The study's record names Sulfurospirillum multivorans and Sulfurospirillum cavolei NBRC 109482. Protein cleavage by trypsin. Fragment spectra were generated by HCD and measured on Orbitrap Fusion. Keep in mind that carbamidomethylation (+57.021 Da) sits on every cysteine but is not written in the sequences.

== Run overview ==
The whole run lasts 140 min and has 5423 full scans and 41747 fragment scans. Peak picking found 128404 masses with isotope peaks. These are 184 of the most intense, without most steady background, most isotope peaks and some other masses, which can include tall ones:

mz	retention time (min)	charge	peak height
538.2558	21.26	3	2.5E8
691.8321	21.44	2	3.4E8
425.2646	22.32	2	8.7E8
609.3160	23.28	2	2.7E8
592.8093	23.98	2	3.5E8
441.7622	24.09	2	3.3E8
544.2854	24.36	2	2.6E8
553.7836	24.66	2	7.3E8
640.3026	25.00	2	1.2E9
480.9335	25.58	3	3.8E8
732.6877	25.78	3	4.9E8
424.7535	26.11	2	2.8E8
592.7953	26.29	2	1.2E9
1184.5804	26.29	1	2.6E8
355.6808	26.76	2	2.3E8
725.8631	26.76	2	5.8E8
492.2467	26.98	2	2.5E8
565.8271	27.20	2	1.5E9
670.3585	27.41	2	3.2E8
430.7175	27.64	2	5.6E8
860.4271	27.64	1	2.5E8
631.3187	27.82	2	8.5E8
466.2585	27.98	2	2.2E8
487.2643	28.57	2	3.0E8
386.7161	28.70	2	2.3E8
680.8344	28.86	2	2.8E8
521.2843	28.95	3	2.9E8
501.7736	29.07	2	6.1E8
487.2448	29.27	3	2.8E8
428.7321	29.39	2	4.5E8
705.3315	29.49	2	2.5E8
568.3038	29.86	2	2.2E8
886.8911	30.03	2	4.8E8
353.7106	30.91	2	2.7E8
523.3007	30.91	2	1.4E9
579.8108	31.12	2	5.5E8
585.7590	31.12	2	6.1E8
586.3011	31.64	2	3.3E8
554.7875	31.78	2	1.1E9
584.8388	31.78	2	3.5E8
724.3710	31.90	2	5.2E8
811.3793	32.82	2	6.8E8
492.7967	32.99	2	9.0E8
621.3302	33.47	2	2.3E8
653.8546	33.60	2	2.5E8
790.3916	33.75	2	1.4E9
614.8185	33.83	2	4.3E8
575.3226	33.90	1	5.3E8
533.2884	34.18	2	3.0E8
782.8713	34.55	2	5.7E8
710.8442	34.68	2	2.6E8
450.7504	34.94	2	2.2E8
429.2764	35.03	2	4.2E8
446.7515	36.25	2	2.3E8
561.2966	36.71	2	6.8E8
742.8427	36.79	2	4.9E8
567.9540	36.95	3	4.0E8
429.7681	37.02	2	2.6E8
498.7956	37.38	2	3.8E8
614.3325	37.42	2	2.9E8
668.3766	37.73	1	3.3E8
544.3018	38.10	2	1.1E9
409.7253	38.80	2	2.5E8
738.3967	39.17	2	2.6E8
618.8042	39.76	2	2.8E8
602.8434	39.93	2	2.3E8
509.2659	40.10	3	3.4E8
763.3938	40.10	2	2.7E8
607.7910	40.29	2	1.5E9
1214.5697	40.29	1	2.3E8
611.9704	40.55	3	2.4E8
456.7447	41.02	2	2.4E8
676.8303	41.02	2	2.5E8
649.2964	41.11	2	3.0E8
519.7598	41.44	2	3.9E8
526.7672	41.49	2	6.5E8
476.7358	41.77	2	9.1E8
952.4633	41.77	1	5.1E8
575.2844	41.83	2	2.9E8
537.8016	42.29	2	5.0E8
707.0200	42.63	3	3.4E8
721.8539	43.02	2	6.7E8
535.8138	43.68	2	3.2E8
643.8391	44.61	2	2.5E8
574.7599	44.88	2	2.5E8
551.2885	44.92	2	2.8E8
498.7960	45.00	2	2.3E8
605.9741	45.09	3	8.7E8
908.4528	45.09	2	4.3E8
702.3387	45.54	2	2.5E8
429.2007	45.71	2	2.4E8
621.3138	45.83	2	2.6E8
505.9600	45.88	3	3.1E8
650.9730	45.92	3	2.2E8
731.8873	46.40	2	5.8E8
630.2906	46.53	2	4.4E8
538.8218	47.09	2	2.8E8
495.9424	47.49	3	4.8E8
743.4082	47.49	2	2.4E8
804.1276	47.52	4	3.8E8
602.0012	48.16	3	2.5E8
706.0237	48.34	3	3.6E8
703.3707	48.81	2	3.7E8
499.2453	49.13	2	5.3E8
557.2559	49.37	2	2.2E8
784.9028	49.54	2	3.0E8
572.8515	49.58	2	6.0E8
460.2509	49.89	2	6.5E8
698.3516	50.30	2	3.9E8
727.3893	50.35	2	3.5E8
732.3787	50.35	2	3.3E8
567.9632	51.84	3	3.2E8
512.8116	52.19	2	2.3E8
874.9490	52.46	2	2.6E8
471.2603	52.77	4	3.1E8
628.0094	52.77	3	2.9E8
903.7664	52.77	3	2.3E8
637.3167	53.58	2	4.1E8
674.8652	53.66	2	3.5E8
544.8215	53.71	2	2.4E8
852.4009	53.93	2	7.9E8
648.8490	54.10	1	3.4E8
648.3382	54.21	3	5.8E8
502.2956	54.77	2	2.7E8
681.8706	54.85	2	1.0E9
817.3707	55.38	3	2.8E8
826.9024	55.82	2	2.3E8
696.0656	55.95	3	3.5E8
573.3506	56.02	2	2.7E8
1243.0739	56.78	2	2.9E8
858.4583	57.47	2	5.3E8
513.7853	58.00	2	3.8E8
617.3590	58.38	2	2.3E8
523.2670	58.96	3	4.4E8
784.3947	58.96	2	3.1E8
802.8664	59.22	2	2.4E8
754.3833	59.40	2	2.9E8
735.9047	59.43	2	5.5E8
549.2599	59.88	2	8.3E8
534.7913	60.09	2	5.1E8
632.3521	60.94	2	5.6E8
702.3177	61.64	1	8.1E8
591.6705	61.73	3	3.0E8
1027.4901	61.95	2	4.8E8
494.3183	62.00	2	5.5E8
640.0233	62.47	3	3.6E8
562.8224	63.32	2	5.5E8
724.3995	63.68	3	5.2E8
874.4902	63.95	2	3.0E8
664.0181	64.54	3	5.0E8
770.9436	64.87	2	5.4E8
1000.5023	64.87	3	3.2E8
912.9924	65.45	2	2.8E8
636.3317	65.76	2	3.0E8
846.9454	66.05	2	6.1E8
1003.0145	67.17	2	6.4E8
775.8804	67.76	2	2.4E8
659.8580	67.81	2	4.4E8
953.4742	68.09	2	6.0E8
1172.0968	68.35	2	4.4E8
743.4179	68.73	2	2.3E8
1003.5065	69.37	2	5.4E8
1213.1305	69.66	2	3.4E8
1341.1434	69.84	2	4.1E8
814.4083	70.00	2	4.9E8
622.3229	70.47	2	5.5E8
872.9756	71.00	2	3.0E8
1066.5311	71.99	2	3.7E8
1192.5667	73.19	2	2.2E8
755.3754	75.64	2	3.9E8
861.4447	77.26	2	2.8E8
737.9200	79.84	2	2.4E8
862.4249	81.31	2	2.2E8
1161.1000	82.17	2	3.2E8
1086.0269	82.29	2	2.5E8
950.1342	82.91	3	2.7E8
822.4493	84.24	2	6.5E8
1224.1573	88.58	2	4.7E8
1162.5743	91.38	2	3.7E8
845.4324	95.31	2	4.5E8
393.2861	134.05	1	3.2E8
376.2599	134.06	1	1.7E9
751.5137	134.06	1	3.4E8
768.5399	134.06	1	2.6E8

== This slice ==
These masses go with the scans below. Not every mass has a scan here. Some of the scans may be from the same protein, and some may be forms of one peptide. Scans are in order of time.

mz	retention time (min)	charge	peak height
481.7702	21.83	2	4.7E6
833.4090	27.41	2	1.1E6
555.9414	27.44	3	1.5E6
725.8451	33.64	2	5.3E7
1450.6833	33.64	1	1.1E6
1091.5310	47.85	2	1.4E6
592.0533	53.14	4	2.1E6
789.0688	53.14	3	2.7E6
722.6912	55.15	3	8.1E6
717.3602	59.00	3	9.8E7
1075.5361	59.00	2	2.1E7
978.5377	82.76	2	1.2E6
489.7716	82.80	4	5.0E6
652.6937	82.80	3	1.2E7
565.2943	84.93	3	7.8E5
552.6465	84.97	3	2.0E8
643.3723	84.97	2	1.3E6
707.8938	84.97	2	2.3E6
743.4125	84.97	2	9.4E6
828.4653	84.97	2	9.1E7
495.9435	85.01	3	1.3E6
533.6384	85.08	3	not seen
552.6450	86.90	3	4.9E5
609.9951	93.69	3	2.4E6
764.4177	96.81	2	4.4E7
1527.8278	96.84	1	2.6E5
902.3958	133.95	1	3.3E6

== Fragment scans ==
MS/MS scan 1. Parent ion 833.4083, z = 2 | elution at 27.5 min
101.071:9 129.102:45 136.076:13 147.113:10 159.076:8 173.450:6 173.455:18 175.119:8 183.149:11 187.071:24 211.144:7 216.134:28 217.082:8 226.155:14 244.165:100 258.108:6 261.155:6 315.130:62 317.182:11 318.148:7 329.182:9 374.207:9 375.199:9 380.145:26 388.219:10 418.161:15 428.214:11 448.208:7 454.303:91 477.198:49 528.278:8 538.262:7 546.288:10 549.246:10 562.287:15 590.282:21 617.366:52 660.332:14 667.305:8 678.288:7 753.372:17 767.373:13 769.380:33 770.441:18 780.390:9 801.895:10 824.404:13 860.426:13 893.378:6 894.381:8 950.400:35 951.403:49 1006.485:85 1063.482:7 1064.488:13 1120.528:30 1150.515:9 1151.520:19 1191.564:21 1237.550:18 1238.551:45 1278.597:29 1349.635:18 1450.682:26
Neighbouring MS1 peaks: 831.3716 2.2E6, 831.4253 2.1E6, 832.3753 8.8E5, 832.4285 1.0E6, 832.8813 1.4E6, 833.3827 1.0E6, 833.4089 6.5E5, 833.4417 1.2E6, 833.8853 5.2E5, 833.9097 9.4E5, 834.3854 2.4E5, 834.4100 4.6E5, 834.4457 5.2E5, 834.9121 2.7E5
Fragment assignments: 175.119: y1; 538.262: y4; 667.305: y5; 780.390: y6; 1006.485: y8; 1120.528: y9; 1191.564: y10; 1278.597: y11; 1349.635: y12; 1450.682: y13; 216.134: b2; 317.182: b3; 388.219: b4; 546.288: b6; 660.332: b7; 528.278: b6-H2O; 824.404: prec-H2O++; 136.076: imm. Y
Proposed sequence: SKTASANPELEEAYR - 99%

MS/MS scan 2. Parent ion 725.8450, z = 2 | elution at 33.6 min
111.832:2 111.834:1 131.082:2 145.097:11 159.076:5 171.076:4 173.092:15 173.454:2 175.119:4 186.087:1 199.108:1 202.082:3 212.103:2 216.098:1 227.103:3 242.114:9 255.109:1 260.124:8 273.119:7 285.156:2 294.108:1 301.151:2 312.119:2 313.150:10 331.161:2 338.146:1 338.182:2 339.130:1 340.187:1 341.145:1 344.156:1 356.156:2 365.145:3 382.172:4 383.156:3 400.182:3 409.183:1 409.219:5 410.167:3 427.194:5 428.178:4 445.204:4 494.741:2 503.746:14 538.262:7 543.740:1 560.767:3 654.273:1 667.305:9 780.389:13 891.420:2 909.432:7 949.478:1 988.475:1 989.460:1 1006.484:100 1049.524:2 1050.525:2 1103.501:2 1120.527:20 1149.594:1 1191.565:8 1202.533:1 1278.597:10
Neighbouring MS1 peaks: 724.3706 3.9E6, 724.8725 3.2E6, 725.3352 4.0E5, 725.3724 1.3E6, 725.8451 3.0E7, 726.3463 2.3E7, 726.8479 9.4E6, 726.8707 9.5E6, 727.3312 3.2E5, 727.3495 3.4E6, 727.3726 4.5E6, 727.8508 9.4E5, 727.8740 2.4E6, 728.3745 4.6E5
Compared with scan 1, this peptide measures about 215.13 Da lighter. Recurring here: scan 1's y1, y4, y5, y6, y8, y9, y10 and y11. Shifted by that mass: scan 1's b4 to 173.092 (b2 here), b6 to 331.161 (b4 here), b7 to 445.204 (b5 here).
Fragment assignments: 175.119: y1; 338.182: y2; 409.219: y3; 538.262: y4; 667.305: y5; 780.389: y6; 909.432: y7; 1006.484: y8; 503.746: y8++; 1120.527: y9; 560.767: y9++; 1191.565: y10; 1278.597: y11; 173.092: b2; 260.124: b3; 331.161: b4; 445.204: b5; 891.420: y7-H2O; 988.475: y8-H2O; 989.460: y8-NH3; 494.741: y8-H2O++; 1103.501: y9-NH3; 242.114: b3-H2O; 313.150: b4-H2O; 427.194: b5-H2O; 428.178: b5-NH3; 654.273: b7-NH3; 145.097: a2; 131.082: int. AS-CO; 159.076: int. AS; 186.087: int. AN; 199.108: int. PE-CO; 212.103: int. NP; 227.103: int. PE; 255.109: int. SAN-H2O; 273.119: int. SAN; 340.187: int. PEL; 341.145: int. NPE; 344.156: int. ASAN
Proposed sequence: TASANPELEEAYR - 99%

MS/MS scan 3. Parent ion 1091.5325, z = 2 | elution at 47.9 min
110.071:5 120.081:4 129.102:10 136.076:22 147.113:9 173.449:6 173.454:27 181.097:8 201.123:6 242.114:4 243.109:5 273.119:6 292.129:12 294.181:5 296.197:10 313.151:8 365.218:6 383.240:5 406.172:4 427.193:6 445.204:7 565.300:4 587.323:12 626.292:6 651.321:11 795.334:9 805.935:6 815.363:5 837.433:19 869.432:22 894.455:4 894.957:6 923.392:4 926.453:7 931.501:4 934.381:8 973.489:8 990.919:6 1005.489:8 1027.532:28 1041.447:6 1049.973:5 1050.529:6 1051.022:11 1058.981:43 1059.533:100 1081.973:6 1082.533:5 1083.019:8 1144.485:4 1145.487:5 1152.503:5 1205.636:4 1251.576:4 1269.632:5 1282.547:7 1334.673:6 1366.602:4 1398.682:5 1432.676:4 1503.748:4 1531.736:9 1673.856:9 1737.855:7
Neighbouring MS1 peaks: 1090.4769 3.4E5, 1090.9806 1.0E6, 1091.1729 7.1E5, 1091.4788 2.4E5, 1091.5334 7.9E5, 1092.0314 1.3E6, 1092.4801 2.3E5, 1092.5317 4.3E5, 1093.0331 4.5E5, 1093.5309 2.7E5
Relative to scan 2, this peptide measures about 731.37 Da heavier. Shared peaks include scan 2's b5. Moved by the same mass, divided by the ion's charge: that scan's y4 to 1269.632 (y10 here), y5 to 1398.682 (y11 here), y8 to 1737.855 (y14 here), y8++ to 869.432 (y14++ here), y9++ to 926.453 (y15++ here).
Fragment assignments: 147.113: y1; 651.321: y5; 1269.632: y10; 1398.682: y11; 1737.855: y14; 869.432: y14++; 926.453: y15++; 1005.489: y17++; 445.204: b5; 1432.676: b13; 1531.736: b14; 129.102: y1-H2O; 587.323: y5-CH4SO; 1205.636: y10-CH4SO; 1334.673: y11-CH4SO; 1673.856: y14-CH4SO; 837.433: y14-CH4SO++; 894.455: y15-CH4SO++; 973.489: y17-CH4SO++; 242.114: b3-H2O; 313.151: b4-H2O; 427.193: b5-H2O; 1503.748: a14; 1059.533: prec-CH4SO++; 1082.533: prec-H2O++; 1083.019: prec-NH3++; 273.119: int. SAN; 136.076: imm. Y; 894.957: y15-CH4SO++ iso1
Proposed sequence: TASANPELEEAYRVPM[+15.9949]M[+15.9949]LK - 90%

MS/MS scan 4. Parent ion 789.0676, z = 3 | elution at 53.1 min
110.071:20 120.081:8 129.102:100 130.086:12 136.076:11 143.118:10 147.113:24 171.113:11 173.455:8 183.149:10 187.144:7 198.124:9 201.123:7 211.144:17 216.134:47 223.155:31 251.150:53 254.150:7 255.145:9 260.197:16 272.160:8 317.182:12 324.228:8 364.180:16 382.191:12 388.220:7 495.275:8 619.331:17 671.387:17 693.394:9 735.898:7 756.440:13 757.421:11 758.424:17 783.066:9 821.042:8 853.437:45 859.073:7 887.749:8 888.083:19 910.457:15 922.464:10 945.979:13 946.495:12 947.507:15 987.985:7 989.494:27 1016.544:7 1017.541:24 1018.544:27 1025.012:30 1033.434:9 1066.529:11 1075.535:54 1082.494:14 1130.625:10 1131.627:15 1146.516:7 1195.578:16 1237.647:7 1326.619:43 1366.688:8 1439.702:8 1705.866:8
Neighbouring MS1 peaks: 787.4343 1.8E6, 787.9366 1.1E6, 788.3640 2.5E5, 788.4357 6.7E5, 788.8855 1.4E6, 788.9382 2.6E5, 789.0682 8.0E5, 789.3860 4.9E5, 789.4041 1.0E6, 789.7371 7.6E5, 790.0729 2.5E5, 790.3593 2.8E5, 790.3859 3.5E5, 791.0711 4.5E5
Against scan 1, the neutral mass is about 699.38 Da heavier. Recurring here: scan 1's b2, b3 and b4. Shifted by that mass: scan 1's y4 to 1237.647 (y10 here), y5 to 1366.688 (y11 here), y8 to 1705.866 (y14 here).
Fragment assignments: 147.113: y1; 260.197: y2; 619.331: y5; 1237.647: y10; 1366.688: y11; 1705.866: y14; 853.437: y14++; 910.457: y15++; 945.979: y16++; 989.494: y17++; 1025.012: y18++; 1075.535: y19++; 216.134: b2; 317.182: b3; 388.220: b4; 922.464: b17++; 987.985: b18++; 129.102: y1-H2O; 130.086: y1-NH3; 1066.529: y19-H2O++; 198.124: b2-H2O; 783.066: prec-H2O+++; 136.076: imm. Y
Proposed sequence: SKTASANPELEEAYRVPMMLK - 99%

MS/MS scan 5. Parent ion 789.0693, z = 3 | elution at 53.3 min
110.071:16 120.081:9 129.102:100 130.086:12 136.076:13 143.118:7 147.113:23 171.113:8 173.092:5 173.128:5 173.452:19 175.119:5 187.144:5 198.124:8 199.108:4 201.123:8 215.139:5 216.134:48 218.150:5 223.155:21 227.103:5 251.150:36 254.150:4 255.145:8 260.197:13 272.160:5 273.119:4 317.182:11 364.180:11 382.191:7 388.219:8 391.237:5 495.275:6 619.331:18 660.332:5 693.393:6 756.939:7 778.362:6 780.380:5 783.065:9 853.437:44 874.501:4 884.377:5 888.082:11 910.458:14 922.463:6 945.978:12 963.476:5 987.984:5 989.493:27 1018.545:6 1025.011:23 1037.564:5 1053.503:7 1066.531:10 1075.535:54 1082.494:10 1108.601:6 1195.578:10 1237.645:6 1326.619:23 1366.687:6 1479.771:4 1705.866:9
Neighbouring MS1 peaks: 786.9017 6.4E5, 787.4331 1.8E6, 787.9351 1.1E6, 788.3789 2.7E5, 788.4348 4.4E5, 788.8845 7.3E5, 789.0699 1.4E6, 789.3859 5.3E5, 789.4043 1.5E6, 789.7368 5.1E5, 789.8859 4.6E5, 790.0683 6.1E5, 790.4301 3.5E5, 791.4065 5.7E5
The same precursor as scan 4 and at about the same time. Shared peaks include scan 4's y11, y14, y14++, y15++, y16++, y17++, y18++ and y19++.
Fragment assignments: 147.113: y1; 260.197: y2; 391.237: y3; 619.331: y5; 874.501: y7; 1037.564: y8; 1108.601: y9; 1237.645: y10; 1366.687: y11; 1479.771: y12; 1705.866: y14; 853.437: y14++; 910.458: y15++; 945.978: y16++; 989.493: y17++; 1025.011: y18++; 1075.535: y19++; 216.134: b2; 317.182: b3; 388.219: b4; 660.332: b7; 922.463: b17++; 987.984: b18++; 1053.503: b19++; 129.102: y1-H2O; 130.086: y1-NH3; 1066.531: y19-H2O++; 198.124: b2-H2O; 199.108: b2-NH3; 783.065: prec-H2O+++; 173.092: int. TA; 227.103: int. PE; 273.119: int. SAN; 136.076: imm. Y
Proposed sequence: SKTASANPELEEAYRVPMMLK - 99%

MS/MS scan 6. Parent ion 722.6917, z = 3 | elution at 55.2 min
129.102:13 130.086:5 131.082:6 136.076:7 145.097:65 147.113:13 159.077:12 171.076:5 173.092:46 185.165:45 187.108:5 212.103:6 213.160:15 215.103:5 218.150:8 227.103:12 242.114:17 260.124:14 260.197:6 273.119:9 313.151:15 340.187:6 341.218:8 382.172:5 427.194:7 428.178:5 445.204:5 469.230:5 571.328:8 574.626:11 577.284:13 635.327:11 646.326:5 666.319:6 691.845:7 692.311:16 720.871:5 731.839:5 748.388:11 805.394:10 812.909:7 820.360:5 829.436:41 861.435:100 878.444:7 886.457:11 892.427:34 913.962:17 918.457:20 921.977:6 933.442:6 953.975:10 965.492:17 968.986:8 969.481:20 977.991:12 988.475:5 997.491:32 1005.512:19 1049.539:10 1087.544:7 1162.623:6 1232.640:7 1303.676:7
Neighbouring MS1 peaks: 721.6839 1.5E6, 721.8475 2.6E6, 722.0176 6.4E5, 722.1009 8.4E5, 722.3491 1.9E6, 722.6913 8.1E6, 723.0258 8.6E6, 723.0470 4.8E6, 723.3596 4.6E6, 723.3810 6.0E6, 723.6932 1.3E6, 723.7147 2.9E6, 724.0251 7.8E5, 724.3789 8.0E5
Against scan 3, this peptide measures about 16.00 Da lighter. Shared peaks include that scan's b5 and y1. Moved by the same mass, divided by the ion's charge: that scan's y5 to 635.327, y14++ to 861.435, y15++ to 918.457, y17++ to 997.491.
Fragment assignments: 147.113: y1; 260.197: y2; 635.327: y5; 691.845: y11++; 748.388: y12++; 812.909: y13++; 861.435: y14++; 918.457: y15++; 953.975: y16++; 997.491: y17++; 173.092: b2; 260.124: b3; 445.204: b5; 129.102: y1-H2O; 130.086: y1-NH3; 571.328: y5-CH4SO; 829.436: y14-CH4SO++; 886.457: y15-CH4SO++; 921.977: y16-CH4SO++; 965.492: y17-CH4SO++; 242.114: b3-H2O; 313.151: b4-H2O; 427.194: b5-H2O; 428.178: b5-NH3; 145.097: a2; 131.082: int. AS-CO; 159.077: int. AS; 212.103: int. NP; 227.103: int. PE; 273.119: int. SAN; 340.187: int. PEL; 469.230: int. PELE; 136.076: imm. Y
Proposed sequence: TASANPELEEAYRVPM[+15.9949]MLK - 55%; or TASANPELEEAYRVPMM[+15.9949]LK - 45%
Localization is not certain.
Likely also present: LVQAEVSHANILSIDTEEAK/3 at m/z 723.05, with 213.160: b2; 218.150: y2; 341.218: b3; 577.284: y5; 692.311: y6; 805.394: y7; 892.427: y8; 1005.512: y9; 1049.539: b10; 1162.623: b11; 1232.640: y11; 1303.676: y12

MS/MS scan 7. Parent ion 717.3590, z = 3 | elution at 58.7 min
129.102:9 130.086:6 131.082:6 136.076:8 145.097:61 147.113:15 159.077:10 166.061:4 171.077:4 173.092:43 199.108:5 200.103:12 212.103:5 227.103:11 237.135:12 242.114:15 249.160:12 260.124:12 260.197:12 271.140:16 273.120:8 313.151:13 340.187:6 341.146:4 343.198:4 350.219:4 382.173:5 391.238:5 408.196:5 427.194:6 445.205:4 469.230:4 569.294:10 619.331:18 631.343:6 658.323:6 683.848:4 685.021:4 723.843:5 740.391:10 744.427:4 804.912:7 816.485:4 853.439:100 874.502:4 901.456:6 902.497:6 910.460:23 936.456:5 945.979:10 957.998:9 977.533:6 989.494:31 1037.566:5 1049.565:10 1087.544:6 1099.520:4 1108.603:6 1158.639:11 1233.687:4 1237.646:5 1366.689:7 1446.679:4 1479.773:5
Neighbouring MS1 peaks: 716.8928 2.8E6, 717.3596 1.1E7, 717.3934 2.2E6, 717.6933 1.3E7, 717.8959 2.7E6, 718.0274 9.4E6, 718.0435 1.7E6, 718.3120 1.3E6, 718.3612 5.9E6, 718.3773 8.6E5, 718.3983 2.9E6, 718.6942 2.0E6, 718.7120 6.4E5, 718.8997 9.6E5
Compared with scan 3, the neutral mass is about 32.00 Da lighter. Recurring here: scan 3's b5 and y1. Shifted by that mass, divided by the ion's charge: scan 3's y5 to 619.331, y10 to 1237.646, y11 to 1366.689, y14++ to 853.439, y15++ to 910.460.
Fragment assignments: 147.113: y1; 260.197: y2; 391.238: y3; 619.331: y5; 874.502: y7; 1037.566: y8; 1108.603: y9; 1237.646: y10; 1366.689: y11; 683.848: y11++; 1479.773: y12; 740.391: y12++; 804.912: y13++; 853.439: y14++; 910.460: y15++; 945.979: y16++; 989.494: y17++; 173.092: b2; 260.124: b3; 445.205: b5; 129.102: y1-H2O; 130.086: y1-NH3; 901.456: y15-H2O++; 242.114: b3-H2O; 313.151: b4-H2O; 427.194: b5-H2O; 145.097: a2; 131.082: int. AS-CO; 159.077: int. AS; 199.108: int. PE-CO; 212.103: int. NP; 227.103: int. PE; 273.120: int. SAN; 340.187: int. PEL; 341.146: int. NPE; 469.230: int. PELE; 136.076: imm. Y
Proposed sequence: TASANPELEEAYRVPMMLK - 99%

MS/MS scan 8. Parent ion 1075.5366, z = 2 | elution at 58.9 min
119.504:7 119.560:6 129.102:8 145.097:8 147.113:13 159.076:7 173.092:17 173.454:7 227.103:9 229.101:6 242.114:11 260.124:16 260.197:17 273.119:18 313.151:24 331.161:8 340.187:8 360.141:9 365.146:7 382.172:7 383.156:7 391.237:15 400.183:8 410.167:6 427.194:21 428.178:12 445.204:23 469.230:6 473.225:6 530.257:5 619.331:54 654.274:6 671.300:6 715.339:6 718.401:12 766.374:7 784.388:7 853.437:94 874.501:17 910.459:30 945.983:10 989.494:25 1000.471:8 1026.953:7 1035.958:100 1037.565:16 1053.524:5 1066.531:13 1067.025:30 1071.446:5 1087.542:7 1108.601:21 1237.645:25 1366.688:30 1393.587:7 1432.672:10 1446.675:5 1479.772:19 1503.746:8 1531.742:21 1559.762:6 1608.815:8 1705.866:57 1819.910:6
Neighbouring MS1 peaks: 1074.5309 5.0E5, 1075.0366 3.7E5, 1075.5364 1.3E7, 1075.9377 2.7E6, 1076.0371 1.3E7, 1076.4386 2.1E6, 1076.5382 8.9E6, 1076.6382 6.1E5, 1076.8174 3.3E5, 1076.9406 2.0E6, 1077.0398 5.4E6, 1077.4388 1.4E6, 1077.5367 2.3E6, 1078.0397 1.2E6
Same neutral mass as scan 7, in a different charge state and at about the same time. The peaks in common include that scan's y9, y10, y11, y12, y14++, y15++, y16++ and y17++.
Fragment assignments: 147.113: y1; 260.197: y2; 391.237: y3; 619.331: y5; 718.401: y6; 874.501: y7; 1037.565: y8; 1108.601: y9; 1237.645: y10; 1366.688: y11; 1479.772: y12; 1608.815: y13; 1705.866: y14; 853.437: y14++; 1819.910: y15; 910.459: y15++; 945.983: y16++; 989.494: y17++; 173.092: b2; 260.124: b3; 331.161: b4; 445.204: b5; 671.300: b7; 784.388: b8; 1432.672: b13; 1531.742: b14; 766.374: b14++; 129.102: y1-H2O; 242.114: b3-H2O; 313.151: b4-H2O; 427.194: b5-H2O; 428.178: b5-NH3; 654.274: b7-NH3; 145.097: a2; 1503.746: a14; 1066.531: prec-H2O++; 1067.025: prec-NH3++; 159.076: int. AS; 227.103: int. PE; 229.101: int. PM; 273.119: int. SAN; 340.187: int. PEL; 360.141: int. PMM; 469.230: int. PELE; 473.225: int. PMML
Proposed sequence: TASANPELEEAYRVPMMLK - 99%

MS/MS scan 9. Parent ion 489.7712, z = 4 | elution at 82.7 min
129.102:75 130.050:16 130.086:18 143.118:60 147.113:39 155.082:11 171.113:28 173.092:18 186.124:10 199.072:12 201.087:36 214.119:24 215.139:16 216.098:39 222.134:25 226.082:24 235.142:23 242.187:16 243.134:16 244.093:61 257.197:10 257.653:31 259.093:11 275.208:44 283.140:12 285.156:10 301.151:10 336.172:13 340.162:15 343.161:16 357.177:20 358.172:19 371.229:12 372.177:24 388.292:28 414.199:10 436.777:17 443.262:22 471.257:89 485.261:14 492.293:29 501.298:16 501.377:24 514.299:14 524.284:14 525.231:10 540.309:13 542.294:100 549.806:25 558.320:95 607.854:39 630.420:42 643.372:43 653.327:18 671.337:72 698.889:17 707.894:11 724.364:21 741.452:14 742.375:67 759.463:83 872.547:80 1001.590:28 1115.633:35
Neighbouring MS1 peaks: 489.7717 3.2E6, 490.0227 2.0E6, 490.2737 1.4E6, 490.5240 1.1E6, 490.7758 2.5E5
Fragment assignments: 147.113: y1; 275.208: y2; 388.292: y3; 501.377: y4; 630.420: y5; 759.463: y6; 872.547: y7; 436.777: y7++; 1001.590: y8; 501.298: y8++; 1115.633: y9; 558.320: y9++; 607.854: y10++; 643.372: y11++; 707.894: y12++; 301.151: b3; 358.172: b4; 471.257: b5; 542.294: b6; 671.337: b7; 336.172: b7++; 742.375: b8; 129.102: y1-H2O; 130.086: y1-NH3; 257.197: y2-H2O; 741.452: y6-H2O; 371.229: y6-H2O++; 492.293: y8-H2O++; 549.806: y9-NH3++; 698.889: y12-H2O++; 283.140: b3-H2O; 340.162: b4-H2O; 524.284: b6-H2O; 653.327: b7-H2O; 724.364: b8-H2O; 443.262: a5; 514.299: a6; 143.118: int. GL-CO; 171.113: int. GL; 173.092: int. AE-CO; 186.124: int. GK; 201.087: int. AE; 214.119: int. VN; 215.139: int. EL-CO; 216.098: int. NE-CO; 226.082: int. NE-H2O; 242.187: int. LK; 243.134: int. EL; 244.093: int. NE; 259.093: int. EE; 285.156: int. AVN; 343.161: int. VNE; 357.177: int. NEL; 372.177: int. ELE; 414.199: int. EAVN; 485.261: int. LEEL
Proposed sequence: DGKGLAEAVNELEELLKK - 99%

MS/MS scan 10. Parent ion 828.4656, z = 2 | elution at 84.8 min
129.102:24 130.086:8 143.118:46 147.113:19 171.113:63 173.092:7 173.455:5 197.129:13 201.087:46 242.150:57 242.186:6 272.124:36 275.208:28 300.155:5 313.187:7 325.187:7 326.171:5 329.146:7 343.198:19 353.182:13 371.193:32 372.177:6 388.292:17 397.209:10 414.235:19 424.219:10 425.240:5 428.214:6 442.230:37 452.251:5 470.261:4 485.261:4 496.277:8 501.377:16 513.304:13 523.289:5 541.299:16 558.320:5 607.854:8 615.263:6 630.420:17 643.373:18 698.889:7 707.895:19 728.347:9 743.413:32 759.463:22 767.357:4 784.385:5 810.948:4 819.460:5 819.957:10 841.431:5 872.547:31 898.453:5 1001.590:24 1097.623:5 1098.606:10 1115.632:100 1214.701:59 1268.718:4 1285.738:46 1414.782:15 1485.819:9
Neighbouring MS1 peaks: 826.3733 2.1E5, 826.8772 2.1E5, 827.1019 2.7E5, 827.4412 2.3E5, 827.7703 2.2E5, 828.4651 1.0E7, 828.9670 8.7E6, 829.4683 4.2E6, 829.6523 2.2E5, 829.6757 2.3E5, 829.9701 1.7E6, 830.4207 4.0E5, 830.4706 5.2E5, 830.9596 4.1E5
Compared with scan 9, the neutral mass is about 300.14 Da lighter. Recurring here: that scan's y6, y7, y8, y9, y9++, y10++, y11++ and y12++. Moved by the same mass: that scan's b5 to 171.113 (b2 here), b6 to 242.150 (b3 here), b7 to 371.193 (b4 here), b8 to 442.230 (b5 here).
Fragment assignments: 147.113: y1; 275.208: y2; 388.292: y3; 501.377: y4; 630.420: y5; 759.463: y6; 872.547: y7; 1001.590: y8; 1115.632: y9; 558.320: y9++; 1214.701: y10; 607.854: y10++; 1285.738: y11; 643.373: y11++; 1414.782: y12; 707.895: y12++; 1485.819: y13; 743.413: y13++; 171.113: b2; 242.150: b3; 371.193: b4; 442.230: b5; 541.299: b6; 784.385: b8; 129.102: y1-H2O; 130.086: y1-NH3; 1097.623: y9-H2O; 1098.606: y9-NH3; 1268.718: y11-NH3; 698.889: y12-H2O++; 353.182: b4-H2O; 424.219: b5-H2O; 523.289: b6-H2O; 767.357: b8-NH3; 143.118: a2; 343.198: a4; 414.235: a5; 513.304: a6; 819.460: prec-H2O++; 819.957: prec-NH3++; 173.092: int. AE-CO; 201.087: int. AE; 242.186: int. LK; 272.124: int. AEA; 300.155: int. EAV; 372.177: int. ELE; 485.261: int. LEEL
Proposed sequence: GLAEAVNELEELLKK - 99%

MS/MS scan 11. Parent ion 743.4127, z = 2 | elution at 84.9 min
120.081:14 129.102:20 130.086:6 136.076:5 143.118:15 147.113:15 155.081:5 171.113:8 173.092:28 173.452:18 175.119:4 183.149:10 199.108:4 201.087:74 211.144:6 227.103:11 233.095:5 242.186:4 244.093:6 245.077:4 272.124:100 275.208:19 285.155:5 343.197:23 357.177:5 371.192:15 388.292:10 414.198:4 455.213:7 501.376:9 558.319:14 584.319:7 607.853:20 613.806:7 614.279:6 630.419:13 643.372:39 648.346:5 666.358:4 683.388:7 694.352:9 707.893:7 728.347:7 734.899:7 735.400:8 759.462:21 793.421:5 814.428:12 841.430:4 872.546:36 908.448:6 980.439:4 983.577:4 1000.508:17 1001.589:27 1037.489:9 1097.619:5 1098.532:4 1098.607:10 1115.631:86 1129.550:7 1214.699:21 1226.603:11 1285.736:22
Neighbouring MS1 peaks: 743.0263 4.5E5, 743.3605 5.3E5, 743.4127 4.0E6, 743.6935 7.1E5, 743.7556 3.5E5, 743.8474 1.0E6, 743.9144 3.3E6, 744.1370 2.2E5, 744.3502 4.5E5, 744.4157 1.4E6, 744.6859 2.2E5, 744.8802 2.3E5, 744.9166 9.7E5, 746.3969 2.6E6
Against scan 10, the neutral mass is about 170.11 Da lighter. The two peak together, so the shorter may have broken off the longer in the ion source. The peaks in common include scan 10's y8, y9, y9++, y10, y10++, y11, y11++ and y12++. Shifted by that mass: that scan's b4 to 201.087 (b2 here), b5 to 272.124 (b3 here), b6 to 371.192 (b4 here), b8 to 614.279 (b6 here).
Fragment assignments: 147.113: y1; 275.208: y2; 388.292: y3; 501.376: y4; 630.419: y5; 759.462: y6; 872.546: y7; 1001.589: y8; 1115.631: y9; 558.319: y9++; 1214.699: y10; 607.853: y10++; 1285.736: y11; 643.372: y11++; 707.893: y12++; 201.087: b2; 272.124: b3; 371.192: b4; 614.279: b6; 1098.532: b10; 129.102: y1-H2O; 130.086: y1-NH3; 983.577: y8-H2O; 1097.619: y9-H2O; 1098.607: y9-NH3; 173.092: a2; 343.197: a4; 734.899: prec-NH3++; 143.118: int. AV-CO; 171.113: int. AV; 242.186: int. LK; 244.093: int. NE; 285.155: int. AVN; 357.177: int. NEL; 414.198: int. EAVN; 735.400: prec-NH3++ iso1
Proposed sequence: AEAVNELEELLKK - 99%

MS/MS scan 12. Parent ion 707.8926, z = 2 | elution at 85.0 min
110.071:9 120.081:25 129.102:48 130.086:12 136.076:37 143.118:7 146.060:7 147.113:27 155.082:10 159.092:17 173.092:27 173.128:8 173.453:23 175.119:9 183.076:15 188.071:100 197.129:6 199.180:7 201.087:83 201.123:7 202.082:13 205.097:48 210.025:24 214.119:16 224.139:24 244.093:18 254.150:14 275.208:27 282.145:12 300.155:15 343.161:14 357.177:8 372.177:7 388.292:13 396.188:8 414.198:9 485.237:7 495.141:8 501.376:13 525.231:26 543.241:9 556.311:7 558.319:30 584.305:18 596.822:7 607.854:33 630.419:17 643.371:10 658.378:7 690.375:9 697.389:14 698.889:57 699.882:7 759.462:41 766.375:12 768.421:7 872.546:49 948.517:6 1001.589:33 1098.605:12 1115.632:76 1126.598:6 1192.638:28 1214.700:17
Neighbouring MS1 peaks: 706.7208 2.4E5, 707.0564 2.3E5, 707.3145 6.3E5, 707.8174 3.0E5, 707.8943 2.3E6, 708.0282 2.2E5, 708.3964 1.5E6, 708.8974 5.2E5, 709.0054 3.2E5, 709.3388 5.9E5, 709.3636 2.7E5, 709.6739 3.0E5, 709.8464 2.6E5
Against scan 11, the neutral mass is about 71.04 Da lighter. The two peak together, so the shorter may have broken off the longer in the ion source. Recurring here: that scan's y6, y7, y8, y9, y9++, y10, y10++ and y11++. Moved by the same mass: that scan's b3 to 201.087 (b2 here), b4 to 300.155 (b3 here), b6 to 543.241 (b5 here).
Fragment assignments: 147.113: y1; 275.208: y2; 388.292: y3; 501.376: y4; 630.419: y5; 759.462: y6; 872.546: y7; 1001.589: y8; 1115.632: y9; 558.319: y9++; 1214.700: y10; 607.854: y10++; 643.371: y11++; 201.087: b2; 300.155: b3; 414.198: b4; 543.241: b5; 129.102: y1-H2O; 130.086: y1-NH3; 1098.605: y9-NH3; 183.076: b2-H2O; 282.145: b3-H2O; 396.188: b4-H2O; 525.231: b5-H2O; 173.092: a2; 698.889: prec-H2O++; 214.119: int. VN; 244.093: int. NE; 343.161: int. VNE; 357.177: int. NEL; 372.177: int. ELE
Proposed sequence: EAVNELEELLKK - 99%

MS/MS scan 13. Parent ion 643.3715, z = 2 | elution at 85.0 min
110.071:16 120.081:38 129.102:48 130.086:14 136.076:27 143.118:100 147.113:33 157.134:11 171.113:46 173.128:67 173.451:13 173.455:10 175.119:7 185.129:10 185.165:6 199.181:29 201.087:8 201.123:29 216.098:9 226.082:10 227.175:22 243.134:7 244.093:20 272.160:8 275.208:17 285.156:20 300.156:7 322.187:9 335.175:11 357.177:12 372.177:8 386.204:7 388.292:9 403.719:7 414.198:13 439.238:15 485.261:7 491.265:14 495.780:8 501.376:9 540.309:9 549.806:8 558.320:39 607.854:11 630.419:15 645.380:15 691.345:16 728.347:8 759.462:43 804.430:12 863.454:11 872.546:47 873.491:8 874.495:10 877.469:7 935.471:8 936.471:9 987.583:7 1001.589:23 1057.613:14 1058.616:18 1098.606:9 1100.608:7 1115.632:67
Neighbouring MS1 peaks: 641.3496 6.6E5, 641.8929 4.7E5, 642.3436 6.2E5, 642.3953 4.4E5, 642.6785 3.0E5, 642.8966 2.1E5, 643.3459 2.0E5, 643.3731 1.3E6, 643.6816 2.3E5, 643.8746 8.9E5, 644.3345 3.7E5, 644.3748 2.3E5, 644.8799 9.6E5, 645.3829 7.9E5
Compared with scan 12, this peptide measures about 129.04 Da lighter. The two peak together, so the shorter may have broken off the longer in the ion source. Recurring here: scan 12's y4, y5, y6, y7, y8, y9, y9++ and y10++. Moved by the same mass: that scan's b3 to 171.113 (b2 here), b4 to 285.156 (b3 here), b5 to 414.198 (b4 here).
Fragment assignments: 147.113: y1; 275.208: y2; 388.292: y3; 501.376: y4; 630.419: y5; 759.462: y6; 872.546: y7; 1001.589: y8; 1115.632: y9; 558.320: y9++; 607.854: y10++; 171.113: b2; 285.156: b3; 414.198: b4; 129.102: y1-H2O; 130.086: y1-NH3; 1098.606: y9-NH3; 549.806: y9-NH3++; 143.118: a2; 386.204: a4; 199.181: int. LL-CO; 216.098: int. NE-CO; 226.082: int. NE-H2O; 227.175: int. LL; 243.134: int. EL; 244.093: int. NE; 357.177: int. NEL; 372.177: int. ELE; 485.261: int. LEEL
Proposed sequence: AVNELEELLKK - 99%

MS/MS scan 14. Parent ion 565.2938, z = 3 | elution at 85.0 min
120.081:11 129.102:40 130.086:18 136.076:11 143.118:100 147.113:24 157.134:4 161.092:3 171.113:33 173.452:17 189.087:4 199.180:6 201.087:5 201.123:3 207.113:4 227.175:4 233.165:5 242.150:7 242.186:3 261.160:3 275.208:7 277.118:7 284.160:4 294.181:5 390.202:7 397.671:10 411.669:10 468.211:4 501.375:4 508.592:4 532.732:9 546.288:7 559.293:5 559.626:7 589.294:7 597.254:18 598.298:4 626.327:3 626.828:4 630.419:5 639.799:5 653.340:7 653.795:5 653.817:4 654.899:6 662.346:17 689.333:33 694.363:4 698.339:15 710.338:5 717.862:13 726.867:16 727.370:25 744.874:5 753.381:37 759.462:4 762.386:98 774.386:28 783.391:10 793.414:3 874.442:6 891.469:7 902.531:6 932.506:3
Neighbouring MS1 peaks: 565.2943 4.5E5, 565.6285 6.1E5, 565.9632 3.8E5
Against scan 10, this peptide measures about 37.94 Da heavier. The peaks in common include that scan's b2, b3, y1, y2, y4, y5 and y6. Moved by the same mass, divided by the ion's charge: that scan's y10++ to 626.828, y11++ to 662.346, y12++ to 726.867, y13++ to 762.386.
Fragment assignments: 147.113: y1; 275.208: y2; 501.375: y4; 630.419: y5; 759.462: y6; 626.828: y10++; 662.346: y11++; 726.867: y12++; 762.386: y13++; 508.592: y13+++; 546.288: y14+++; 171.113: b2; 242.150: b3; 774.386: b14++; 129.102: y1-H2O; 130.086: y1-NH3; 653.340: y11-H2O++; 717.862: y12-H2O++; 753.381: y13-H2O++; 143.118: a2; 559.293: prec-H2O+++; 199.180: int. LL-CO; 201.087: int. AE; 227.175: int. LL; 242.186: int. LK; 559.626: prec-H2O+++ iso1; 727.370: y12++ iso1
Proposed sequence: GLAEAVNELEELLKK, carrying a calcium ion in place of two protons (+37.947 Da) at an undetermined site - 90%

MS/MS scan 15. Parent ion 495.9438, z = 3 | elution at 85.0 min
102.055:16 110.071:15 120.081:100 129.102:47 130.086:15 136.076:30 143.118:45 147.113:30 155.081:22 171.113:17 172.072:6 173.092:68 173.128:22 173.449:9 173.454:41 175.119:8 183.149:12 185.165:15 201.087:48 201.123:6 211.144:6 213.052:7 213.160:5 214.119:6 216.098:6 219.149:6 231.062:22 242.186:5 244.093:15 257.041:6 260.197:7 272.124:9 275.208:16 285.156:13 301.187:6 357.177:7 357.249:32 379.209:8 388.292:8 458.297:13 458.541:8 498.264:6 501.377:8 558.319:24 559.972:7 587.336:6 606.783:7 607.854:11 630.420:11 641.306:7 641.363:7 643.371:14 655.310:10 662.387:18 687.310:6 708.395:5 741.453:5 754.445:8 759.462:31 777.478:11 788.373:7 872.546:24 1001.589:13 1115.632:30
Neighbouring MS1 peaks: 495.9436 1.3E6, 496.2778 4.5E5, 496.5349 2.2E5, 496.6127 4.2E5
The same neutral mass as scan 11, at another charge and at about the same time. Shared peaks include that scan's y5, y6, y7, y8, y9, y9++, y10++ and y11++.
Fragment assignments: 147.113: y1; 275.208: y2; 388.292: y3; 501.377: y4; 630.420: y5; 759.462: y6; 872.546: y7; 1001.589: y8; 1115.632: y9; 558.319: y9++; 607.854: y10++; 643.371: y11++; 201.087: b2; 272.124: b3; 129.102: y1-H2O; 130.086: y1-NH3; 741.453: y6-H2O; 173.092: a2; 285.156: int. AVN; 357.177: int. NEL; 102.055: imm. E
Proposed sequence: AEAVNELEELLKK - 99%

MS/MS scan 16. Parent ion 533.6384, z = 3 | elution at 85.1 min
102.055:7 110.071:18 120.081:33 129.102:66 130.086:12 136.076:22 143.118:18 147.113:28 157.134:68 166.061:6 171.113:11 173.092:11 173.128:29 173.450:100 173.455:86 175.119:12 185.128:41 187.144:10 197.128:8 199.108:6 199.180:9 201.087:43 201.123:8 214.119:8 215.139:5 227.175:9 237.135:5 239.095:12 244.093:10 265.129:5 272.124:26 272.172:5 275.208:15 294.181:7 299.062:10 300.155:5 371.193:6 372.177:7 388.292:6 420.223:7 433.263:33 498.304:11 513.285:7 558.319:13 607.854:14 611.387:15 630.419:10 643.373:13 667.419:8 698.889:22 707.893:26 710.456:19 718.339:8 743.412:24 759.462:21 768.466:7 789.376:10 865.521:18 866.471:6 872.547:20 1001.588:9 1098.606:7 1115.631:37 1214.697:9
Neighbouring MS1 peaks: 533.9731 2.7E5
Compared with scan 10, the neutral mass is about 57.02 Da lighter. The peaks in common include that scan's y8, y9, y9++, y10, y10++, y11++, y12++ and y13++. Shifted by that mass: scan 10's b3 to 185.128 (b2 here).
Fragment assignments: 147.113: y1; 275.208: y2; 388.292: y3; 630.419: y5; 759.462: y6; 872.547: y7; 1001.588: y8; 1115.631: y9; 558.319: y9++; 1214.697: y10; 607.854: y10++; 643.373: y11++; 707.893: y12++; 743.412: y13++; 185.128: b2; 129.102: y1-H2O; 130.086: y1-NH3; 1098.606: y9-NH3; 698.889: y12-H2O++; 157.134: a2; 272.124: int. AEA; 300.155: int. EAV; 371.193: int. AEAV; 372.177: int. ELE; 102.055: imm. E
Proposed sequence: LAEAVNELEELLKK - 99%

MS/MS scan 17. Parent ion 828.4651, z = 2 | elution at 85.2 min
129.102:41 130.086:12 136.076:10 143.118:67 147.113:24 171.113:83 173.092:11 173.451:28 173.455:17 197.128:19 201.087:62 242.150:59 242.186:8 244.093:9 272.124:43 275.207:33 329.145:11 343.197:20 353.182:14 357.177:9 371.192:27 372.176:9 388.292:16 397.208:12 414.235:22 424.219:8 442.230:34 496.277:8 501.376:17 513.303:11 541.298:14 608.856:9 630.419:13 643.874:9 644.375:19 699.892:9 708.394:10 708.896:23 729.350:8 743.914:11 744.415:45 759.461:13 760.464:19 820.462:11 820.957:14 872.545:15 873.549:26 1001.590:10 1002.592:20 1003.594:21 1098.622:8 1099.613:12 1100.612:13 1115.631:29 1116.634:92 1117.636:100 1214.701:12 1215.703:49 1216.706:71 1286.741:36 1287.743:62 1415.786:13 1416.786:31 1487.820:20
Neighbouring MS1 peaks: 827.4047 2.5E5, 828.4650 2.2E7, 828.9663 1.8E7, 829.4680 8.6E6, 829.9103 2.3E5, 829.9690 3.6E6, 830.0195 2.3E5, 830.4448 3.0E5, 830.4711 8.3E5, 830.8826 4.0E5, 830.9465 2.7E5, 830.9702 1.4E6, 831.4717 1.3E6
Same precursor as scan 10 and at about the same time. Recurring here: that scan's y3, y4, y5, y6, y7, y8, y9 and y10.
Fragment assignments: 147.113: y1; 275.207: y2; 388.292: y3; 501.376: y4; 630.419: y5; 759.461: y6; 872.545: y7; 1001.590: y8; 1115.631: y9; 1214.701: y10; 171.113: b2; 242.150: b3; 371.192: b4; 442.230: b5; 541.298: b6; 129.102: y1-H2O; 130.086: y1-NH3; 353.182: b4-H2O; 424.219: b5-H2O; 143.118: a2; 343.197: a4; 414.235: a5; 513.303: a6; 272.124: int. AEA; 357.177: int. NEL; 372.176: int. ELE
Proposed sequence: GLAEAVNELEELLKK - 99%

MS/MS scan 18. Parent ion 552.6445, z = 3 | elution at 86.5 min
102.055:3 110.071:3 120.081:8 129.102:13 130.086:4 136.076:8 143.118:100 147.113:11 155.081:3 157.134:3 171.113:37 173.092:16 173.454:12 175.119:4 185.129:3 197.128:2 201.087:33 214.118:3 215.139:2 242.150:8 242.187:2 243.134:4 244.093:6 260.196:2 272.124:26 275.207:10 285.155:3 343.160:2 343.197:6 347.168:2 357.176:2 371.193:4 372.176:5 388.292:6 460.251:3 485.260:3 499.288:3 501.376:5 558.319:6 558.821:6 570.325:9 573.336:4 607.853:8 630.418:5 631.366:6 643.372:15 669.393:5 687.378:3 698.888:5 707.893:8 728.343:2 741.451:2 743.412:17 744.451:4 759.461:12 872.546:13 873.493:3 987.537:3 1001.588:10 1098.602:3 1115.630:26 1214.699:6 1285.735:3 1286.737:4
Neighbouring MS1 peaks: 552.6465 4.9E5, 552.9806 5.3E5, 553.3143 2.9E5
Same neutral mass as scan 17, in a different charge state. The peaks in common include that scan's y3, y4, y5, y6, y7, y8, y9 and y10.
Fragment assignments: 147.113: y1; 275.207: y2; 388.292: y3; 501.376: y4; 630.418: y5; 759.461: y6; 872.546: y7; 1001.588: y8; 1115.630: y9; 558.319: y9++; 1214.699: y10; 607.853: y10++; 1285.735: y11; 643.372: y11++; 707.893: y12++; 743.412: y13++; 171.113: b2; 242.150: b3; 371.193: b4; 129.102: y1-H2O; 130.086: y1-NH3; 741.451: y6-H2O; 1098.602: y9-NH3; 698.888: y12-H2O++; 143.118: a2; 343.197: a4; 157.134: int. LA-CO; 173.092: int. AE-CO; 185.129: int. LA; 201.087: int. AE; 214.118: int. VN; 215.139: int. EL-CO; 242.187: int. LK; 243.134: int. EL; 244.093: int. NE; 272.124: int. AEA; 285.155: int. AVN; 343.160: int. VNE; 357.176: int. NEL; 372.176: int. ELE; 485.260: int. LEEL; 102.055: imm. E; 558.821: y9++ iso1; 1286.737: y11 iso1
Proposed sequence: GLAEAVNELEELLKK - 99%

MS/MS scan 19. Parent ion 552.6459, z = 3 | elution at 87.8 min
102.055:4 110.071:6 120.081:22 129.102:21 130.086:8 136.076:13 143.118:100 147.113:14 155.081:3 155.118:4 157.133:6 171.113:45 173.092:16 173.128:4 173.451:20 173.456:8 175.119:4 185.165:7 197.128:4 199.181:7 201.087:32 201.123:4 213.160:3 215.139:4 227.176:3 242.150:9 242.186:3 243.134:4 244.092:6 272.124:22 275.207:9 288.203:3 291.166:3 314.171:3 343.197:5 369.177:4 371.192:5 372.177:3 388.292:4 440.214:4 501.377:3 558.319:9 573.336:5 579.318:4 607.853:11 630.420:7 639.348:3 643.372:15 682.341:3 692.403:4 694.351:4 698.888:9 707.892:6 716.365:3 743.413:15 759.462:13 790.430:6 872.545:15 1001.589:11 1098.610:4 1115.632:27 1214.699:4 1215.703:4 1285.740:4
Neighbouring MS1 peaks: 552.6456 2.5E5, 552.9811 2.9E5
The same neutral mass as scan 17, in a different charge state, but 3 min later. Recurring here: scan 17's y3, y4, y5, y6, y7, y8, y9 and y10.
Fragment assignments: 147.113: y1; 275.207: y2; 388.292: y3; 501.377: y4; 630.420: y5; 759.462: y6; 872.545: y7; 1001.589: y8; 1115.632: y9; 558.319: y9++; 1214.699: y10; 607.853: y10++; 1285.740: y11; 643.372: y11++; 707.892: y12++; 743.413: y13++; 171.113: b2; 242.150: b3; 371.192: b4; 129.102: y1-H2O; 130.086: y1-NH3; 1098.610: y9-NH3; 698.888: y12-H2O++; 143.118: a2; 343.197: a4; 173.092: int. AE-CO; 199.181: int. LL-CO; 201.087: int. AE; 215.139: int. EL-CO; 227.176: int. LL; 242.186: int. LK; 243.134: int. EL; 244.092: int. NE; 272.124: int. AEA; 314.171: int. LAE; 372.177: int. ELE; 102.055: imm. E; 1215.703: y10 iso1
Proposed sequence: GLAEAVNELEELLKK - 99%

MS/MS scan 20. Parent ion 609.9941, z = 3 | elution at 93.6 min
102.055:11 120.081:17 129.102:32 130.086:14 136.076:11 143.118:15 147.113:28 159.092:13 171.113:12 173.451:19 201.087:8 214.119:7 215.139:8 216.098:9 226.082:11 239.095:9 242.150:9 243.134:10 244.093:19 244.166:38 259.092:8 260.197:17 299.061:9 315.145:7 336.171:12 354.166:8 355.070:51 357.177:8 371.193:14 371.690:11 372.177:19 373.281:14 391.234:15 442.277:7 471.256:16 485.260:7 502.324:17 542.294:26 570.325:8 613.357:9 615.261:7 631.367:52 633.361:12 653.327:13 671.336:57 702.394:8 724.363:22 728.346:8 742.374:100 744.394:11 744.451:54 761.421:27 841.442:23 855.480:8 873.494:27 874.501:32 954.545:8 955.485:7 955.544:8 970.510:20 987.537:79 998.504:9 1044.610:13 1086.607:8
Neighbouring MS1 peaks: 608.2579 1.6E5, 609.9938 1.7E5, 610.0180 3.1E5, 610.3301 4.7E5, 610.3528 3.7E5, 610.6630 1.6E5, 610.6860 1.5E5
Relative to scan 9, the neutral mass is about 128.10 Da lighter. The peaks in common include that scan's b5, b6, b7, b7++, b8 and y1. Moved by the same mass: that scan's y3 to 260.197 (y2 here), y4 to 373.281 (y3 here), y5 to 502.324 (y4 here), y6 to 631.367 (y5 here), y7 to 744.451 (y6 here).
Fragment assignments: 147.113: y1; 260.197: y2; 373.281: y3; 502.324: y4; 631.367: y5; 744.451: y6; 873.494: y7; 987.537: y8; 1086.607: y9; 471.256: b5; 542.294: b6; 671.336: b7; 336.171: b7++; 742.374: b8; 371.690: b8++; 841.442: b9; 955.485: b10; 728.346: b14++; 129.102: y1-H2O; 130.086: y1-NH3; 613.357: y5-H2O; 855.480: y7-H2O; 970.510: y8-NH3; 653.327: b7-H2O; 724.363: b8-H2O; 143.118: int. GL-CO; 171.113: int. GL; 201.087: int. AE; 214.119: int. VN; 215.139: int. EL-CO; 216.098: int. NE-CO; 226.082: int. NE-H2O; 242.150: int. GLA; 243.134: int. EL; 244.093: int. NE; 259.092: int. EE; 354.166: int. ELE-H2O; 357.177: int. NEL; 371.193: int. GLAE; 372.177: int. ELE; 485.260: int. LEEL; 102.055: imm. E
Proposed sequence: DGKGLAEAVNELEELLK - 99%
Likely also present: WQKEIVGLLQELFPK/3 at m/z 610.02, with 244.166: y2; 315.145: b2; 391.234: y3; 633.361: y5; 761.421: y6; 874.501: y7; 954.545: b8; 1044.610: y9

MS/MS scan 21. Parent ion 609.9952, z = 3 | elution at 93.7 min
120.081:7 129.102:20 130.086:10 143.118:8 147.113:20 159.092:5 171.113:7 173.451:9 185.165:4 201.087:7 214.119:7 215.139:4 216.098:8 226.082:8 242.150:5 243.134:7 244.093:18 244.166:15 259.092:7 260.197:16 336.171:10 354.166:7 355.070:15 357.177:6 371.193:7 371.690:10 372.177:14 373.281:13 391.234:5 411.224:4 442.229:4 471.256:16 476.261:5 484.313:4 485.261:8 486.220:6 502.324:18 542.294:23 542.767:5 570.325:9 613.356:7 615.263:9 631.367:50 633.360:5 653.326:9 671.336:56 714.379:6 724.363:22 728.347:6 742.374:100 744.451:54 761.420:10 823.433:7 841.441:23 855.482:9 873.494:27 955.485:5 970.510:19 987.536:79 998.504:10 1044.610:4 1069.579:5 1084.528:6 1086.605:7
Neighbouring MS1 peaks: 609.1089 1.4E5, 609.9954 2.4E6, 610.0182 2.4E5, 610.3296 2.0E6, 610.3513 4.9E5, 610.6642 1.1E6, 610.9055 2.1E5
The same precursor as scan 20 and at about the same time. Shared peaks include scan 20's y2, y3, y4, y5, y6, y7, y8 and y9.
Fragment assignments: 147.113: y1; 260.197: y2; 373.281: y3; 502.324: y4; 631.367: y5; 744.451: y6; 873.494: y7; 987.536: y8; 1086.605: y9; 471.256: b5; 542.294: b6; 671.336: b7; 336.171: b7++; 742.374: b8; 371.690: b8++; 841.441: b9; 955.485: b10; 1084.528: b11; 542.767: b11++; 728.347: b14++; 129.102: y1-H2O; 130.086: y1-NH3; 484.313: y4-H2O; 613.356: y5-H2O; 855.482: y7-H2O; 970.510: y8-NH3; 1069.579: y9-NH3; 570.325: y10-H2O++; 653.326: b7-H2O; 724.363: b8-H2O; 823.433: b9-H2O; 714.379: a8; 143.118: int. GL-CO; 171.113: int. GL; 201.087: int. AE; 214.119: int. VN; 215.139: int. EL-CO; 216.098: int. NE-CO; 226.082: int. NE-H2O; 242.150: int. GLA; 243.134: int. EL; 244.093: int. NE; 259.092: int. EE; 354.166: int. ELE-H2O; 357.177: int. NEL; 371.193: int. GLAE; 372.177: int. ELE; 485.261: int. LEEL; 486.220: int. NELE
Proposed sequence: DGKGLAEAVNELEELLK - 99%
Likely also present: WQKEIVGLLQELFPK/3 at m/z 610.02, with 244.166: y2; 391.234: y3; 633.360: y5; 761.420: y6; 1044.610: y9

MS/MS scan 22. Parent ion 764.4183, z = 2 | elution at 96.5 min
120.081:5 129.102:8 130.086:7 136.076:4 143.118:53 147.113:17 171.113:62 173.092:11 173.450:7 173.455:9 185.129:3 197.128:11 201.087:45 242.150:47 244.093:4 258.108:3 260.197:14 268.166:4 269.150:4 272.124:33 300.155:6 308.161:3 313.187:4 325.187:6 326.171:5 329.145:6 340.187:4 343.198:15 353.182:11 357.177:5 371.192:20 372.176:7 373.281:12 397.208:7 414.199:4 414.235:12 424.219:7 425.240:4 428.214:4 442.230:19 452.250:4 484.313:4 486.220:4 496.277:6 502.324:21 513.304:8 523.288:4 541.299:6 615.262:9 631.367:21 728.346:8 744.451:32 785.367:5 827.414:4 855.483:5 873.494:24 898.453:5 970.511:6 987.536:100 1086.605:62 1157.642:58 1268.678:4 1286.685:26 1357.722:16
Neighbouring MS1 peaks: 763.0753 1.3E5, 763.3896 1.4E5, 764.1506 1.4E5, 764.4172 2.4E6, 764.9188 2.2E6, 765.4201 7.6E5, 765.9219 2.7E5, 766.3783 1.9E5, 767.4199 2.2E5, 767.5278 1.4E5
Relative to scan 18, this peptide measures about 128.09 Da lighter. Shared peaks include scan 18's b2, b3, b4 and y1. Shifted by that mass: that scan's y3 to 260.197 (y2 here), y4 to 373.281 (y3 here), y5 to 502.324 (y4 here), y6 to 631.367 (y5 here), y7 to 744.451 (y6 here).
Fragment assignments: 147.113: y1; 260.197: y2; 373.281: y3; 502.324: y4; 631.367: y5; 744.451: y6; 873.494: y7; 987.536: y8; 1086.605: y9; 1157.642: y10; 1286.685: y11; 1357.722: y12; 171.113: b2; 242.150: b3; 371.192: b4; 442.230: b5; 541.299: b6; 129.102: y1-H2O; 130.086: y1-NH3; 484.313: y4-H2O; 855.483: y7-H2O; 970.511: y8-NH3; 1268.678: y11-H2O; 353.182: b4-H2O; 424.219: b5-H2O; 523.288: b6-H2O; 143.118: a2; 343.198: a4; 414.235: a5; 513.304: a6; 173.092: int. AE-CO; 185.129: int. LA; 201.087: int. AE; 244.093: int. NE; 272.124: int. AEA; 300.155: int. EAV; 357.177: int. NEL; 372.176: int. ELE; 414.199: int. EAVN; 486.220: int. NELE
Proposed sequence: GLAEAVNELEELLK - 99%

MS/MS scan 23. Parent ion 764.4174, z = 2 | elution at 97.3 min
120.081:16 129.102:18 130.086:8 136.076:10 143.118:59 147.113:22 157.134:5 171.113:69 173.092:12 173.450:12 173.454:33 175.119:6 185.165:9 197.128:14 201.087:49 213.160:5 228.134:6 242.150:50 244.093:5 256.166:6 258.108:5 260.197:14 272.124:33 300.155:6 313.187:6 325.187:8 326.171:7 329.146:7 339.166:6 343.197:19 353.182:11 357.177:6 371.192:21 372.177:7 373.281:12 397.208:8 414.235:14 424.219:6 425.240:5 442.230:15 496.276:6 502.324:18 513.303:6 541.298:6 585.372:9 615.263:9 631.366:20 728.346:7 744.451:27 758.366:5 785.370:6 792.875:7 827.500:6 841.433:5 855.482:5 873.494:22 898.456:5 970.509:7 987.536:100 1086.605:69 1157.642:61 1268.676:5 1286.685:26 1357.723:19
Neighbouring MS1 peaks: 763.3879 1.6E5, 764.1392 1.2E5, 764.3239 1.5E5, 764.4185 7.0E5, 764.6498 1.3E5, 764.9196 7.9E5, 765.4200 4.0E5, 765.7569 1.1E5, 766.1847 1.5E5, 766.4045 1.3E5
The same precursor as scan 22. Recurring here: that scan's y5, y6, y7, y8, y9, y10, y11 and y12.
Fragment assignments: 147.113: y1; 260.197: y2; 373.281: y3; 502.324: y4; 631.366: y5; 744.451: y6; 873.494: y7; 987.536: y8; 1086.605: y9; 1157.642: y10; 1286.685: y11; 1357.723: y12; 171.113: b2; 242.150: b3; 371.192: b4; 442.230: b5; 541.298: b6; 129.102: y1-H2O; 130.086: y1-NH3; 855.482: y7-H2O; 970.509: y8-NH3; 1268.676: y11-H2O; 353.182: b4-H2O; 424.219: b5-H2O; 143.118: a2; 343.197: a4; 414.235: a5; 513.303: a6; 173.092: int. AE-CO; 201.087: int. AE; 244.093: int. NE; 272.124: int. AEA; 300.155: int. EAV; 339.166: int. NEL-H2O; 357.177: int. NEL; 372.177: int. ELE
Proposed sequence: GLAEAVNELEELLK - 99%

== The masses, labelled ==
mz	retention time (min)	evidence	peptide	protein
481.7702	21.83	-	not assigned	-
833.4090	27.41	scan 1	SKTASANPELEEAYR	frdA
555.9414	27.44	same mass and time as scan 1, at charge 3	SKTASANPELEEAYR	frdA
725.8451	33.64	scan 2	TASANPELEEAYR	frdA
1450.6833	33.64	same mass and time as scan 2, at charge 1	TASANPELEEAYR	frdA
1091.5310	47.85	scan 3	TASANPELEEAYRVPM[+15.9949]M[+15.9949]LK	frdA
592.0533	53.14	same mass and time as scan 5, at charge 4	SKTASANPELEEAYRVPMMLK	frdA
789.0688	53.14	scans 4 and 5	SKTASANPELEEAYRVPMMLK	frdA
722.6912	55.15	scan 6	TASANPELEEAYRVPM[+15.9949]MLK (site uncertain)	frdA
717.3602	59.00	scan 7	TASANPELEEAYRVPMMLK	frdA
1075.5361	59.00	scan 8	TASANPELEEAYRVPMMLK	frdA
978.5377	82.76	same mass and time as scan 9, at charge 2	DGKGLAEAVNELEELLKK	frdA
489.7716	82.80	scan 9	DGKGLAEAVNELEELLKK	frdA
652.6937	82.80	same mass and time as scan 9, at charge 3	DGKGLAEAVNELEELLKK	frdA
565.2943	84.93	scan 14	GLAEAVNELEELLKK, carrying a calcium ion in place of two protons (+37.947 Da) at an undetermined site	frdA
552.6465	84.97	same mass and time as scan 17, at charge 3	GLAEAVNELEELLKK	frdA
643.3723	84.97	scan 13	AVNELEELLKK	frdA
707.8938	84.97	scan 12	EAVNELEELLKK	frdA
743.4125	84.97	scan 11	AEAVNELEELLKK	frdA
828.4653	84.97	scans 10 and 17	GLAEAVNELEELLKK	frdA
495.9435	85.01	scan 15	AEAVNELEELLKK	frdA
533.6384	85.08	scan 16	LAEAVNELEELLKK	frdA
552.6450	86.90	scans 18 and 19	GLAEAVNELEELLKK	frdA
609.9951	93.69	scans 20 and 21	DGKGLAEAVNELEELLK	frdA
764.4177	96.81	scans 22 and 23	GLAEAVNELEELLK	frdA
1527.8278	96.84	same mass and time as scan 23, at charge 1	GLAEAVNELEELLK	frdA
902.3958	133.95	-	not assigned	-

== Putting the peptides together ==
- Scans 1, 2, 3, 4, 5, 6, 7, 8, 9, 10, 11, 12, 13, 14, 15, 16, 17, 18, 19, 20, 21, 22 and 23: 12 peptides of Fumarate reductase flavoprotein subunit (frdA, A0AA86AJI6). These scans cover residues 488-505 and 513-533 of its 661 residues.